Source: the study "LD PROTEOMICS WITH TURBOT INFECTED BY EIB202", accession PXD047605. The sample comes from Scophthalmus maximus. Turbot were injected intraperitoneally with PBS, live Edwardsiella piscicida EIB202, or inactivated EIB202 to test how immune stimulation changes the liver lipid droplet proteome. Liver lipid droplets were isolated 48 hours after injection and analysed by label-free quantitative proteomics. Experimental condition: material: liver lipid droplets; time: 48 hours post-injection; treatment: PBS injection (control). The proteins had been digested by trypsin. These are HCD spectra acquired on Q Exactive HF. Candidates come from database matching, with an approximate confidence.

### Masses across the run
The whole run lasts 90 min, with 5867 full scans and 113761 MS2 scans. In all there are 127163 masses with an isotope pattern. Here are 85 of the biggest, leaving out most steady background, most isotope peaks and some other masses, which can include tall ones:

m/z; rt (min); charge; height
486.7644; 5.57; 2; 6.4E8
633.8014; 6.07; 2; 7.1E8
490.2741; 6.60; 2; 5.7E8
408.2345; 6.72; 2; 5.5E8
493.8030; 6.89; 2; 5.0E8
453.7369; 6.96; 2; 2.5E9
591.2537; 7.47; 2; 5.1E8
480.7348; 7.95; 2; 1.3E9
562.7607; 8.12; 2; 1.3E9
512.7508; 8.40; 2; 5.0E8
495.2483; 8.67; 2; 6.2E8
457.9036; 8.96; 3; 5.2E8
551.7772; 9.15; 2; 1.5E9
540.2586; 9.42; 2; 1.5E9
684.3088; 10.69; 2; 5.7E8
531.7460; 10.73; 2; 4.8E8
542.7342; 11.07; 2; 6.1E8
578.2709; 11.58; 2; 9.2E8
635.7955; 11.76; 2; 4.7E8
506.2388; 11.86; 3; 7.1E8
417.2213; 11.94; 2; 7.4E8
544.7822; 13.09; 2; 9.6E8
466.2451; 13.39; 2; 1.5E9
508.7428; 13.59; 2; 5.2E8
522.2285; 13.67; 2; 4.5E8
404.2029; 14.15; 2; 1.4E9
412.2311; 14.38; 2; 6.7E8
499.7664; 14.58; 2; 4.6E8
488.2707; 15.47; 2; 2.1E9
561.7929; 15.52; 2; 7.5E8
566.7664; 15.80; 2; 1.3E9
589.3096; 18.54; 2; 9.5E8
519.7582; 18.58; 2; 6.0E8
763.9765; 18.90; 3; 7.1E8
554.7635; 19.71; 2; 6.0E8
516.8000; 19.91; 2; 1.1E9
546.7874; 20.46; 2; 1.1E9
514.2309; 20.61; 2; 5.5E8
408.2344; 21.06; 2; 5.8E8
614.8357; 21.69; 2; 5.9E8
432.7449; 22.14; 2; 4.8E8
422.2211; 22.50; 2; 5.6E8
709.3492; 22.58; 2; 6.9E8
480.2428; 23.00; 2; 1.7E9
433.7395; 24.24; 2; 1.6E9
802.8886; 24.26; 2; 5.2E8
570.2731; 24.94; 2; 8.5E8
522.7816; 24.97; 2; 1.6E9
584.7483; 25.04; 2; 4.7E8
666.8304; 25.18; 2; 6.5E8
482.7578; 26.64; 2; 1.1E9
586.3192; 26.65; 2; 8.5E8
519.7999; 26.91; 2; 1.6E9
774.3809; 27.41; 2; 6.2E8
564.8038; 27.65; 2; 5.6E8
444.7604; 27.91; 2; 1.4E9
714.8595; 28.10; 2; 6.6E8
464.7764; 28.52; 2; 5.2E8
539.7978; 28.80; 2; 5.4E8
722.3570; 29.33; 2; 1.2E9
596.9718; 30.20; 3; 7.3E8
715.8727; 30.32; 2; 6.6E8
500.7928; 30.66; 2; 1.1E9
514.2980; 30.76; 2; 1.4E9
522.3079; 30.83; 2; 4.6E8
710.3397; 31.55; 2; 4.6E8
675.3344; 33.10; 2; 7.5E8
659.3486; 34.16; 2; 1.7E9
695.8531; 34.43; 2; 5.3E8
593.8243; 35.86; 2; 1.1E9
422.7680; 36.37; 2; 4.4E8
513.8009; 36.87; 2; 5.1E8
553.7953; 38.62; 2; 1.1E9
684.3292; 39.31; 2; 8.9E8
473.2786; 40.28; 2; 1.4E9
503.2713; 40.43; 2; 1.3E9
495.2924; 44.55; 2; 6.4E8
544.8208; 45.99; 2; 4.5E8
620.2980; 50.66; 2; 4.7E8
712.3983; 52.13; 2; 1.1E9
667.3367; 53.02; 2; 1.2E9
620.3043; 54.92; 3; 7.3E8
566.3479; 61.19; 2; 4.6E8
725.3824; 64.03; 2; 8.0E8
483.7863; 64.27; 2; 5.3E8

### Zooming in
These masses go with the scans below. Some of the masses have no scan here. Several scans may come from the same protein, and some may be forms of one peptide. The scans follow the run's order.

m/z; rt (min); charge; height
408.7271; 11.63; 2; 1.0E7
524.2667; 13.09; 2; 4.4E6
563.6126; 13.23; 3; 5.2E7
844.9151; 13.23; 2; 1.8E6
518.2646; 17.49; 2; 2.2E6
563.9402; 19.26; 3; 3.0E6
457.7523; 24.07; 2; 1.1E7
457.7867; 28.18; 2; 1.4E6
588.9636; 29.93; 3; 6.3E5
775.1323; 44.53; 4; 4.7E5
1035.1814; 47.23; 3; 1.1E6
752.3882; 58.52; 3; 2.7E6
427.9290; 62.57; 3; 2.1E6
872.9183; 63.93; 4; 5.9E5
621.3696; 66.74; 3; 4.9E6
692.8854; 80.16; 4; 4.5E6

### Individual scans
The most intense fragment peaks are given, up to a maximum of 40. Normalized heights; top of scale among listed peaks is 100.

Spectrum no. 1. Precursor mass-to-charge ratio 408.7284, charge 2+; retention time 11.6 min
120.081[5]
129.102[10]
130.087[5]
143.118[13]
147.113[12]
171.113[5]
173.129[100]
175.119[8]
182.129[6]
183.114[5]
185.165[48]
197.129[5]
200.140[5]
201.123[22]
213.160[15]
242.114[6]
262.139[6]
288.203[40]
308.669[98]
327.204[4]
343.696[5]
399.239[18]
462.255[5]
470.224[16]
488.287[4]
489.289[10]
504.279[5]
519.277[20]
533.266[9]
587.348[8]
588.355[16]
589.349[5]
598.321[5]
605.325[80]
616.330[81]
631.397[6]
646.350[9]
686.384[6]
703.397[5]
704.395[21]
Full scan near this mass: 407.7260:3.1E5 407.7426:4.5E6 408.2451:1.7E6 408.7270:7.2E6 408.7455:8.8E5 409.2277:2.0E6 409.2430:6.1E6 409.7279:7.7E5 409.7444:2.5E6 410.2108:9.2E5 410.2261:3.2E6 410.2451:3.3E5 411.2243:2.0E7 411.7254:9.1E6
Proposed sequence: not identified

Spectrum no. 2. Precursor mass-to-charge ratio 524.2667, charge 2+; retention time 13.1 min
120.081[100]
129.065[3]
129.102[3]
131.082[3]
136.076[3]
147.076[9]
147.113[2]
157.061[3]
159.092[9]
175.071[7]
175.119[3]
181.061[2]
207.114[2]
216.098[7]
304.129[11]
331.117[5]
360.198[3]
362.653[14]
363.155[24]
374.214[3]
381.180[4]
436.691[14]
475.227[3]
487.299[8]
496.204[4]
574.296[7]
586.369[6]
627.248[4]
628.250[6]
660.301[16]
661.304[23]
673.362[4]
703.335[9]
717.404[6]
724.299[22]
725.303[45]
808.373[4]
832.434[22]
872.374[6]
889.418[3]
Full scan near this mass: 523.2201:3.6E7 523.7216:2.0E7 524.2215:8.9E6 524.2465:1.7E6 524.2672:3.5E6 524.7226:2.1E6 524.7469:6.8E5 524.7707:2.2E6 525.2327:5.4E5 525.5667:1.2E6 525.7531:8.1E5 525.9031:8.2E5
Proposed sequence: SQDMVIQAR - 90%
Fragment annotation: 175.12 [y1], 374.21 [y3], 487.30 [y4], 586.37 [y5], 717.40 [y6], 832.43 [y7], 216.10 [b2]
Probable co-eluting peptide: SAWEVDQGR (2+), giving 360.20 [y3], 475.23 [y4], 574.30 [y5], 703.34 [y6], 889.42 [y7]

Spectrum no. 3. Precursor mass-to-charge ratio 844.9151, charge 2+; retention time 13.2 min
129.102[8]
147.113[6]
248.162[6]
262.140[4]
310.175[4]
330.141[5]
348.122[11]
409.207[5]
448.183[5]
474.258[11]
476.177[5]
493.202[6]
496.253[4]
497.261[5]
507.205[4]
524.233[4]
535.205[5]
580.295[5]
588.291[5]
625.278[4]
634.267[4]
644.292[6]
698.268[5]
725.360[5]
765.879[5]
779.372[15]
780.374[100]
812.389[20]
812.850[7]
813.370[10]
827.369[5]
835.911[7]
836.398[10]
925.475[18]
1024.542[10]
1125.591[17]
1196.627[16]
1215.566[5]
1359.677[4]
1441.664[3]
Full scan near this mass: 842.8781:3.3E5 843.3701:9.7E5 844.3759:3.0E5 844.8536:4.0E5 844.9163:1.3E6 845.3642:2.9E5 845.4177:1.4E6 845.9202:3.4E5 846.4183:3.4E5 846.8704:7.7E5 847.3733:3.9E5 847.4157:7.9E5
Proposed sequence: ASGNYATVISHNPETK - 99%
Fragment annotation: 147.11 [y1], 248.16 [y2], 474.26 [y4], 588.29 [y5], 725.36 [y6], 812.39 [y7], 925.48 [y8], 1024.54 [y9], 1125.59 [y10], 1196.63 [y11], 1359.68 [y12], 765.88 [y14++], 330.14 [b4], 493.20 [b5], 1215.57 [b12], 1441.66 [b14], 129.10 [y1-H2O], 476.18 [b5-NH3], 835.91 [precursor-H2O++], 836.40 [precursor-NH3++]

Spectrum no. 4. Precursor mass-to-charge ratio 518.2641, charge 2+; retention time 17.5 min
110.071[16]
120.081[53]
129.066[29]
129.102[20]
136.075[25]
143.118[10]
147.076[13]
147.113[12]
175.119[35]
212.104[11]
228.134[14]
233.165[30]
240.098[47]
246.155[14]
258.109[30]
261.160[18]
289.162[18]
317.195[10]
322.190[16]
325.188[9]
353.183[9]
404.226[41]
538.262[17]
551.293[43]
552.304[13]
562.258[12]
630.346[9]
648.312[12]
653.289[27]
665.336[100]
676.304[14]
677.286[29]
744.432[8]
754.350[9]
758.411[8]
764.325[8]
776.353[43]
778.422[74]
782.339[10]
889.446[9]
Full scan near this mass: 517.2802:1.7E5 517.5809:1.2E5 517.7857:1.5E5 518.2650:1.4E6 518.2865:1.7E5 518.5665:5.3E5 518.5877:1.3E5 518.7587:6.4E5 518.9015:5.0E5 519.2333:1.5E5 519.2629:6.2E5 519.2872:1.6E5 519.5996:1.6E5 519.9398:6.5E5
Proposed sequence: EQINFSAAR - 99%
Fragment annotation: 175.12 [y1], 246.16 [y2], 317.20 [y3], 404.23 [y4], 551.29 [y5], 665.34 [y6], 778.42 [y7], 258.11 [b2], 648.31 [y6-NH3], 889.45 [y8-NH3], 240.10 [b2-H2O], 353.18 [b3-H2O], 228.13 [internal-IN], 120.08 [imm. F]

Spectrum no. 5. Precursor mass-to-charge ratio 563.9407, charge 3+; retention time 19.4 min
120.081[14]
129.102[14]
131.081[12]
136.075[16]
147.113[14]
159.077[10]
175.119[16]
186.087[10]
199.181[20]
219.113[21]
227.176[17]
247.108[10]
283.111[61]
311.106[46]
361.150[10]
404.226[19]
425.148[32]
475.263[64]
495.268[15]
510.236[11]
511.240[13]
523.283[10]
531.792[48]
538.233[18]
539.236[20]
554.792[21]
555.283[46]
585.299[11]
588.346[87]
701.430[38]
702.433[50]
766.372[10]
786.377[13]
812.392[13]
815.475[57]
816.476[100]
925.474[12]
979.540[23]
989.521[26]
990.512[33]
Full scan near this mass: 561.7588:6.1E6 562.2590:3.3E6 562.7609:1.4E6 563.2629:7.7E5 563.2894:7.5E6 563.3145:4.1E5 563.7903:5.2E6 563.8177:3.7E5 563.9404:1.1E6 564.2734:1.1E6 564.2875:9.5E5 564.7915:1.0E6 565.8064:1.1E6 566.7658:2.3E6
Against scan 3, this peptide measures about 0.98 Da heavier. The peaks in common include scan 3's y1, y7 and y8. Moved by the same mass, divided by the ion's charge: scan 3's y14++ to 766.37.
Proposed sequence: ASGN(deam)YATVISHNPETK - 65%; none of these - 35%
Fragment annotation: 147.11 [y1], 812.39 [y7], 925.47 [y8], 766.37 [y14++], 159.08 [b2], 129.10 [y1-H2O], 554.79 [y10-NH3++], 131.08 [a2], 136.08 [imm. Y]

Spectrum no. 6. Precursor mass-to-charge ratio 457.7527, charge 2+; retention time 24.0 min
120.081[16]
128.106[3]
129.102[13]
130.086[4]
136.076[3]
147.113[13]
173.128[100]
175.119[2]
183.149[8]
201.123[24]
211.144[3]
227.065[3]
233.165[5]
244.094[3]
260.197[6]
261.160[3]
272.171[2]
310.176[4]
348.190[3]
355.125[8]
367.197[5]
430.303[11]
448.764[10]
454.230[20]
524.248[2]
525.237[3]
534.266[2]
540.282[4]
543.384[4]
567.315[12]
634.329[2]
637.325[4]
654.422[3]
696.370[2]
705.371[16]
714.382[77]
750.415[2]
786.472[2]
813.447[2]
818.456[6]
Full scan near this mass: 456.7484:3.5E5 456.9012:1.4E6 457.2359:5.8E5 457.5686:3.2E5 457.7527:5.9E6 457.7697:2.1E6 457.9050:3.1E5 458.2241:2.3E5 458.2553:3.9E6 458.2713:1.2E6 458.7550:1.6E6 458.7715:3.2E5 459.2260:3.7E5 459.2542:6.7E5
Proposed sequence: TVFISGYK - 99%
Fragment annotation: 147.11 [y1], 310.18 [y2], 367.20 [y3], 454.23 [y4], 567.32 [y5], 714.38 [y6], 813.45 [y7], 201.12 [b2], 348.19 [b3], 129.10 [y1-H2O], 130.09 [y1-NH3], 696.37 [y6-H2O], 173.13 [a2], 233.17 [internal-FI-CO], 261.16 [internal-FI], 120.08 [imm. F], 136.08 [imm. Y]

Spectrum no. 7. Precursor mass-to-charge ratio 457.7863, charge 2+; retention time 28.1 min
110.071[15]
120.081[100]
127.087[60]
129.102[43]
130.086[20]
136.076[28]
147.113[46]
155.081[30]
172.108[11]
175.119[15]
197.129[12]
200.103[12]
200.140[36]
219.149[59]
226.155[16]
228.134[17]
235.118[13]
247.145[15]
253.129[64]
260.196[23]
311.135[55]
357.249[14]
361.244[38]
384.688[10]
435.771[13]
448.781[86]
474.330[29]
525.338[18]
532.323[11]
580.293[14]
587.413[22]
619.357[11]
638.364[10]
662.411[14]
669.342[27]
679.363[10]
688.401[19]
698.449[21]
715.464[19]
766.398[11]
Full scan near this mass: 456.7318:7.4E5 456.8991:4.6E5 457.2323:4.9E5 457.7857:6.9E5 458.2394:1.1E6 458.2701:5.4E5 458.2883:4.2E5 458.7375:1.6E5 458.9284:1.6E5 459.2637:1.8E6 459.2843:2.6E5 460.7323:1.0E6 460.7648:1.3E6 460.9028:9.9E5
Proposed sequence: QAQLLTLK - 99%
Fragment annotation: 147.11 [y1], 260.20 [y2], 361.24 [y3], 474.33 [y4], 587.41 [y5], 715.46 [y6], 200.10 [b2], 129.10 [y1-H2O], 130.09 [y1-NH3], 698.45 [y6-NH3], 311.14 [b3-NH3], 172.11 [a2], 448.78 [precursor-H2O++]

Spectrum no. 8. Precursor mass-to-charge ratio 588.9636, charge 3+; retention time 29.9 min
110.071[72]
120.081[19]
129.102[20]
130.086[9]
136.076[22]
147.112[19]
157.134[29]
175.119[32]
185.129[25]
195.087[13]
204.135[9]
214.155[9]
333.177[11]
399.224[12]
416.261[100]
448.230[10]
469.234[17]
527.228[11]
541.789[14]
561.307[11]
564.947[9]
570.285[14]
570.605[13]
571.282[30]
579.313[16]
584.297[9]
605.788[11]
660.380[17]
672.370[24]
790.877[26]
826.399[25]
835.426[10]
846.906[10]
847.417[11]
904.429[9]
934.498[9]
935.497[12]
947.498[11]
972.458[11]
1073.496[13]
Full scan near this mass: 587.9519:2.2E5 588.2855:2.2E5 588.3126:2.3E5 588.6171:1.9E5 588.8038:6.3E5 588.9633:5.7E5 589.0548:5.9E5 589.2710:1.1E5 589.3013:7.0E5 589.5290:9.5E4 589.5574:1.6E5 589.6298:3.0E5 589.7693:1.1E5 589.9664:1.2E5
Proposed sequence: IAAEGIHTGQFIYC(cam)GK - 99%
Fragment annotation: 147.11 [y1], 204.14 [y2], 527.23 [y4], 972.46 [y8], 1073.50 [y9], 605.79 [y10++], 790.88 [y14++], 826.40 [y15++], 185.13 [b2], 129.10 [y1-H2O], 130.09 [y1-NH3], 157.13 [a2], 110.07 [imm. H], 120.08 [imm. F], 136.08 [imm. Y]

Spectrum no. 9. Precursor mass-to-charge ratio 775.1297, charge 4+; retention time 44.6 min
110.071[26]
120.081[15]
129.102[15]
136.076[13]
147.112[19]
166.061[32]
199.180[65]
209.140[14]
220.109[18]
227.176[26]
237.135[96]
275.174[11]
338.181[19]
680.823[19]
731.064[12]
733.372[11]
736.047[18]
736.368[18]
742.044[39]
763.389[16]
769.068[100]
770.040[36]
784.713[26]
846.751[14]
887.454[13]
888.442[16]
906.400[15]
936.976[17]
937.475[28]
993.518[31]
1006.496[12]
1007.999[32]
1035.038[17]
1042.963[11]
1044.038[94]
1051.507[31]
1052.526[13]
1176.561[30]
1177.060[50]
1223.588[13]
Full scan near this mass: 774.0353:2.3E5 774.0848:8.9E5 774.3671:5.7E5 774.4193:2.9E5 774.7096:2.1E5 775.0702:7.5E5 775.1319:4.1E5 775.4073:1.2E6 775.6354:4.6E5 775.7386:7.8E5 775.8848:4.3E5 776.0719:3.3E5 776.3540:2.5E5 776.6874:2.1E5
Proposed sequence: LIEGFSVSYSPVGSRPESTHTAEFGTVDK - 60%; none of these - 40%
Fragment annotation: 147.11 [y1], 1008.00 [y19++], 1051.51 [y20++], 1176.56 [y22++], 784.71 [y22+++], 846.75 [y24+++], 227.18 [b2], 129.10 [y1-H2O], 199.18 [a2], 110.07 [imm. H], 120.08 [imm. F], 136.08 [imm. Y], 1177.06 [y22++ M+1]

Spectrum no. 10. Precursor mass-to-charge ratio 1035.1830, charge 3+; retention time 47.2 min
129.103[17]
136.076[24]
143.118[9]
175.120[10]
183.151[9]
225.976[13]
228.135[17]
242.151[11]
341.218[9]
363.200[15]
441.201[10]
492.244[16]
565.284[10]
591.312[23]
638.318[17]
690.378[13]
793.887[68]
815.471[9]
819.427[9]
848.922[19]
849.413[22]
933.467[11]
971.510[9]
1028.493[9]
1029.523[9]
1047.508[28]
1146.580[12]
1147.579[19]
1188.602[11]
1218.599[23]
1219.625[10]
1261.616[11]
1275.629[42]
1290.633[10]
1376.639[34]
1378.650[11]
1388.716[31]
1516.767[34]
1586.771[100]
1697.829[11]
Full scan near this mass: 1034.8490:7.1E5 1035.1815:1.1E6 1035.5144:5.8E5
Proposed sequence: VQLKPDESSYAGIQPIDDVNNEVVESTR selected as M+1 - 99%
Fragment annotation: 175.12 [y1], 363.20 [y3], 492.24 [y4], 591.31 [y5], 690.38 [y6], 819.43 [y7], 933.47 [y8], 1047.51 [y9], 1146.58 [y10], 1261.62 [y11], 1376.64 [y12], 1586.77 [y14], 793.89 [y14++], 228.14 [b2], 341.22 [b3], 1147.58 [b10], 1218.60 [b11], 1275.63 [b12], 638.32 [b12++], 1388.72 [b13], 1516.77 [b14], 1697.83 [y15-NH3], 848.92 [y15-H2O++], 849.41 [y15-NH3++], 565.28 [b10-H2O++], 242.15 [internal-QL], 441.20 [internal-PIDD], 136.08 [imm. Y]

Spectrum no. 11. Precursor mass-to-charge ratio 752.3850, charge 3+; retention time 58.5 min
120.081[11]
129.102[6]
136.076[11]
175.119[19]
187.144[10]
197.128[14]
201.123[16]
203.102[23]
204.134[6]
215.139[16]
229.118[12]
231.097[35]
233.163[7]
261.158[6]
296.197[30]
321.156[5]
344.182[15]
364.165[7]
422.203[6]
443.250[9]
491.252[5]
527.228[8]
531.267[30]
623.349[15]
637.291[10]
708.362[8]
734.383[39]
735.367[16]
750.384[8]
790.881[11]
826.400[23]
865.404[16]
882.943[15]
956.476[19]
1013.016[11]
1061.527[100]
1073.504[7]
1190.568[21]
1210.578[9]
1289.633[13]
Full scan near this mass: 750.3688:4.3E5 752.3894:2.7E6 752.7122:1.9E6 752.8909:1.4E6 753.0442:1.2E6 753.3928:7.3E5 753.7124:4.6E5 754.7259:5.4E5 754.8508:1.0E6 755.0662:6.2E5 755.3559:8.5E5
Against scan 8, this peptide measures about 490.26 Da heavier. Recurring here: that scan's y2, y4, y9, y14++ and y15++.
Proposed sequence: TELFIAAEGIHTGQFIYC(cam)GK - 90%
Fragment annotation: 204.13 [y2], 364.17 [y3], 527.23 [y4], 1073.50 [y9], 1210.58 [y10], 790.88 [y14++], 826.40 [y15++], 882.94 [y16++], 956.48 [y17++], 1013.02 [y18++], 231.10 [b2], 344.18 [b3], 491.25 [b4], 129.10 [y1-H2O], 203.10 [a2], 120.08 [imm. F], 136.08 [imm. Y]

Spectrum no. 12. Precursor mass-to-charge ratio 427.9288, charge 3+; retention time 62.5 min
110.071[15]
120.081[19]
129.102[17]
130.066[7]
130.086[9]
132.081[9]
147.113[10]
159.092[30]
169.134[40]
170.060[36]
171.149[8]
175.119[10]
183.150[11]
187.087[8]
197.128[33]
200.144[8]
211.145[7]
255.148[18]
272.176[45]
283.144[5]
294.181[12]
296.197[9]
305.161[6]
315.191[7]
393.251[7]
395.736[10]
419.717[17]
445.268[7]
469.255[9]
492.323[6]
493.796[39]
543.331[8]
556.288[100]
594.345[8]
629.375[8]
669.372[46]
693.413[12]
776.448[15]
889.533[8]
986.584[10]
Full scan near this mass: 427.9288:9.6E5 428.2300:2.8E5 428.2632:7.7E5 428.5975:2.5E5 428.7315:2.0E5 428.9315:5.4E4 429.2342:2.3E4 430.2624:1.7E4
Proposed sequence: PVVPLFHVVFK - 99%
Fragment annotation: 147.11 [y1], 294.18 [y2], 492.32 [y4], 629.38 [y5], 315.19 [y5++], 776.45 [y6], 986.58 [y8], 493.80 [y8++], 543.33 [y9++], 197.13 [b2], 296.20 [b3], 393.25 [b4], 395.74 [b7++], 889.53 [b8], 445.27 [b8++], 129.10 [y1-H2O], 130.09 [y1-NH3], 169.13 [a2], 594.35 [internal-PLFHV], 693.41 [internal-PLFHVV], 110.07 [imm. H], 120.08 [imm. F]

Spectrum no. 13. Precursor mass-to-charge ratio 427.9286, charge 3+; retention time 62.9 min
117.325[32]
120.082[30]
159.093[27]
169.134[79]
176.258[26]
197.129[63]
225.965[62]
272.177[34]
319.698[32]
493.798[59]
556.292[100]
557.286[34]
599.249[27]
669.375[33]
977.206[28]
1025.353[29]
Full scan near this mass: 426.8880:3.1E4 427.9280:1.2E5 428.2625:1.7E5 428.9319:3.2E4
Proposed sequence: PVVPLFHVVFK - 45%; none of these - 55%
Fragment annotation: 493.80 [y8++], 197.13 [b2], 169.13 [a2], 120.08 [imm. F]

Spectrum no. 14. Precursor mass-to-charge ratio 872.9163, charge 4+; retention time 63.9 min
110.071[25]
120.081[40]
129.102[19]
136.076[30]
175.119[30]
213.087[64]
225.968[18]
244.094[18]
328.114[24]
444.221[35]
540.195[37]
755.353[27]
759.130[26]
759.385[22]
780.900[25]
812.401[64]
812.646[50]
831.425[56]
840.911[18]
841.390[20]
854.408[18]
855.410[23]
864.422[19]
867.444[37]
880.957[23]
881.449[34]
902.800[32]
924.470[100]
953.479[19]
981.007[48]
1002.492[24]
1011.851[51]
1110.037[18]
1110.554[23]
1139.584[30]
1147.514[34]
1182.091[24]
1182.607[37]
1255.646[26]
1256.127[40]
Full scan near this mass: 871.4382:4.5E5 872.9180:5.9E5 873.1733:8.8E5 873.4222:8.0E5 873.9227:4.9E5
Proposed sequence: GDAPDPDDPVFSSDIISVTGNHLSVVVSSHPGDR - 99%
Fragment annotation: 175.12 [y1], 444.22 [y4], 755.35 [y7], 854.41 [y8], 953.48 [y9], 1139.58 [y11], 780.90 [y15++], 831.43 [y16++], 880.96 [y17++], 924.47 [y18++], 981.01 [y19++], 759.39 [y22+++], 1182.09 [y23++], 1255.65 [y24++], 902.80 [y26+++], 1011.85 [y29+++], 244.09 [b3], 213.09 [internal-PD], 328.11 [internal-DPD], 540.20 [internal-PDPDD], 110.07 [imm. H], 120.08 [imm. F]

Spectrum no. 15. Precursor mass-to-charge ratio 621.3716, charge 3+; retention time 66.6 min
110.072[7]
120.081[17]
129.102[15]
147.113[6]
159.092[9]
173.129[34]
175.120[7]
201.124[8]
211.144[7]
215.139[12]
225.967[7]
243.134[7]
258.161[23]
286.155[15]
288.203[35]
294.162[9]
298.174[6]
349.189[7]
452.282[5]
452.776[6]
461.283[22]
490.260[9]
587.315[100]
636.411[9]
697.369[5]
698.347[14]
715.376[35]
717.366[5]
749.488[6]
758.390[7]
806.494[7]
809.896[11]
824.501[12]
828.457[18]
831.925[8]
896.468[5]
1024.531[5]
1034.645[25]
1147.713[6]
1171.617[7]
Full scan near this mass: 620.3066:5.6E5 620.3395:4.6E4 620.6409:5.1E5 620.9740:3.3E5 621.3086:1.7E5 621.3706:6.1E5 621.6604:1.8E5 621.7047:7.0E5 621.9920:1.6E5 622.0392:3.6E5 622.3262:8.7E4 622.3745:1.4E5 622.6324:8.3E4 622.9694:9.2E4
Proposed sequence: WVLKPLSPLLQPSDLR - 99%
Fragment annotation: 175.12 [y1], 288.20 [y2], 490.26 [y4], 587.32 [y5], 294.16 [y5++], 715.38 [y6], 828.46 [y7], 286.16 [b2], 824.50 [b7], 461.28 [b8++], 1034.65 [b9], 1147.71 [b10], 697.37 [y6-H2O], 698.35 [y6-NH3], 349.19 [y6-H2O++], 806.49 [b7-H2O], 452.28 [b8-H2O++], 452.78 [b8-NH3++], 258.16 [a2], 173.13 [internal-LS-CO], 201.12 [internal-LS], 211.14 [internal-PL], 298.17 [internal-PLS], 159.09 [imm. W]

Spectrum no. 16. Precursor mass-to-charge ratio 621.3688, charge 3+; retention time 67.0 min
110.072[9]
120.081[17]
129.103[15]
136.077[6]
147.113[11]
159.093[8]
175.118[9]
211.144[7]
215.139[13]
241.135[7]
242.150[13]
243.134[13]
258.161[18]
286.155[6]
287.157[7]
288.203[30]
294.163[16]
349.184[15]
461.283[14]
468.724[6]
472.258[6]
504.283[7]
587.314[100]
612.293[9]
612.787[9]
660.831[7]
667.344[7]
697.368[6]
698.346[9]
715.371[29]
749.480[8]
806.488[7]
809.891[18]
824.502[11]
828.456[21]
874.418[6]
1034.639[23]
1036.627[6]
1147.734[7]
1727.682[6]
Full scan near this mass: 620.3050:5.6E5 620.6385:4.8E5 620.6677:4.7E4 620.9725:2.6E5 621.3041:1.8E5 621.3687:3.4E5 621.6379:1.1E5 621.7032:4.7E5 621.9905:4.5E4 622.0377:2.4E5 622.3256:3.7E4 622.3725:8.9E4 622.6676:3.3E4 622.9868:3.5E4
The same precursor as scan 15 and at about the same time. Shared peaks include scan 15's b9, b10, y1, y2, y5, y5++, y6 and y7.
Proposed sequence: WVLKPLSPLLQPSDLR - 99%
Fragment annotation: 175.12 [y1], 288.20 [y2], 587.31 [y5], 294.16 [y5++], 715.37 [y6], 828.46 [y7], 286.16 [b2], 824.50 [b7], 461.28 [b8++], 1034.64 [b9], 1147.73 [b10], 697.37 [y6-H2O], 698.35 [y6-NH3], 349.18 [y6-H2O++], 806.49 [b7-H2O], 258.16 [a2], 211.14 [internal-PL], 242.15 [internal-LQ], 159.09 [imm. W]

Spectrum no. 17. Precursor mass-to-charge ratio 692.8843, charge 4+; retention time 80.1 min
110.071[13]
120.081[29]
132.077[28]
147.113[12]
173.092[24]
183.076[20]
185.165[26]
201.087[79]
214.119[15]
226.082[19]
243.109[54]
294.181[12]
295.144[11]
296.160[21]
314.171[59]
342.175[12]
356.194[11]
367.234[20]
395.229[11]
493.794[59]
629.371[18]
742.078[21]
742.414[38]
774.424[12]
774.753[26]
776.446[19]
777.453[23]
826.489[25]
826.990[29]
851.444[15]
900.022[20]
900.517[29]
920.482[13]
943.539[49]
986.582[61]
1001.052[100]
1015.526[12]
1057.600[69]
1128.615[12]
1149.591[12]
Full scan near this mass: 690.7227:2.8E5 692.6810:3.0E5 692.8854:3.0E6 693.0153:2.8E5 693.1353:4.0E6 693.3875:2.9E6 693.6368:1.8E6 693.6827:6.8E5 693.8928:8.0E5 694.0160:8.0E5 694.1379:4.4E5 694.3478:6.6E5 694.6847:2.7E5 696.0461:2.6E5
Against scan 12, the neutral mass is about 1486.74 Da heavier. Shared peaks include scan 12's y1, y2, y5, y6, y8 and y8++.
Proposed sequence: EALVNQLDSFVDRPVVPLFHVVFK - 99%
Fragment annotation: 147.11 [y1], 294.18 [y2], 629.37 [y5], 776.45 [y6], 986.58 [y8], 493.79 [y8++], 826.49 [y14++], 900.02 [y15++], 943.54 [y16++], 1001.05 [y17++], 1057.60 [y18++], 201.09 [b2], 314.17 [b3], 183.08 [b2-H2O], 296.16 [b3-H2O], 395.23 [b4-H2O], 173.09 [a2], 214.12 [internal-VN], 243.11 [internal-NQ], 342.18 [internal-VNQ], 356.19 [internal-NQL], 110.07 [imm. H], 120.08 [imm. F], 826.99 [y14++ M+1], 900.52 [y15++ M+1]

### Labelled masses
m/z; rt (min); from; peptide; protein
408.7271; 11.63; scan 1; unknown; -
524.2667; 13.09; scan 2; SQDMVIQAR; Putative mitotic interactor and substrate of PLK1 (A0A2U9C3X2)
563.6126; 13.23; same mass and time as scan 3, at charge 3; ASGNYATVISHNPETK; Large ribosomal subunit protein uL2 (A0A6A4S3H2)
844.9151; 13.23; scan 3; ASGNYATVISHNPETK; Large ribosomal subunit protein uL2 (A0A6A4S3H2)
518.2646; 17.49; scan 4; EQINFSAAR; Putative mitotic interactor and substrate of PLK1 (A0A2U9C3X2)
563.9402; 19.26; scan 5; ASGN(deam)YATVISHNPETK (uncertain); Large ribosomal subunit protein uL2 (A0A6A4S3H2), if the peptide is right
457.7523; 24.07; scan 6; TVFISGYK; Putative cytochrome P450 2J2-like (A0A2U9C6G4)
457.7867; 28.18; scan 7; QAQLLTLK; Putative mitotic interactor and substrate of PLK1 (A0A2U9C3X2)
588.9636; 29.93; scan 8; IAAEGIHTGQFIYC(cam)GK; Large ribosomal subunit protein uL2 (A0A6A4S3H2)
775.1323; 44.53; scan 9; LIEGFSVSYSPVGSRPESTHTAEFGTVDK (uncertain); Putative mitotic interactor and substrate of PLK1 (A0A2U9C3X2), if the peptide is right
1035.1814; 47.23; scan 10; VQLKPDESSYAGIQPIDDVNNEVVESTR selected as M+1; Putative mitotic interactor and substrate of PLK1 (A0A2U9C3X2)
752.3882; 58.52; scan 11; TELFIAAEGIHTGQFIYC(cam)GK; Large ribosomal subunit protein uL2 (A0A6A4S3H2)
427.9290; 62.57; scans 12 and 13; PVVPLFHVVFK; Putative cytochrome P450 2J2-like (A0A2U9C6G4)
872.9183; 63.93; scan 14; GDAPDPDDPVFSSDIISVTGNHLSVVVSSHPGDR; Putative mitotic interactor and substrate of PLK1 (A0A2U9C3X2)
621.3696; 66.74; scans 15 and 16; WVLKPLSPLLQPSDLR; Putative mitotic interactor and substrate of PLK1 (A0A2U9C3X2)
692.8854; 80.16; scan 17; EALVNQLDSFVDRPVVPLFHVVFK; Putative cytochrome P450 2J2-like (A0A2U9C6G4)

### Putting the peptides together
- Scans 2, 4, 7, 10, 14, 15 and 16: 6 peptides of Putative mitotic interactor and substrate of PLK1 (SMAX5B_001040, A0A2U9C3X2). These scans cover residues 8-23, 31-73, 128-135, 247-255 and 690-717 of its 759 residues. Scan 9 may belong here too.
- Scans 3, 8 and 11: 3 peptides of Large ribosomal subunit protein uL2 (F2P81_021445, A0A6A4S3H2). These scans cover residues 109-128 and 165-180 of its 293 residues. Scan 5 may belong here too.
- Scans 6, 12 and 17: 3 peptides of Putative cytochrome P450 2J2-like (SMAX5B_017637, A0A2U9C6G4). These scans cover residues 79-86 and 90-113 of its 946 residues. Scan 13 may belong here too.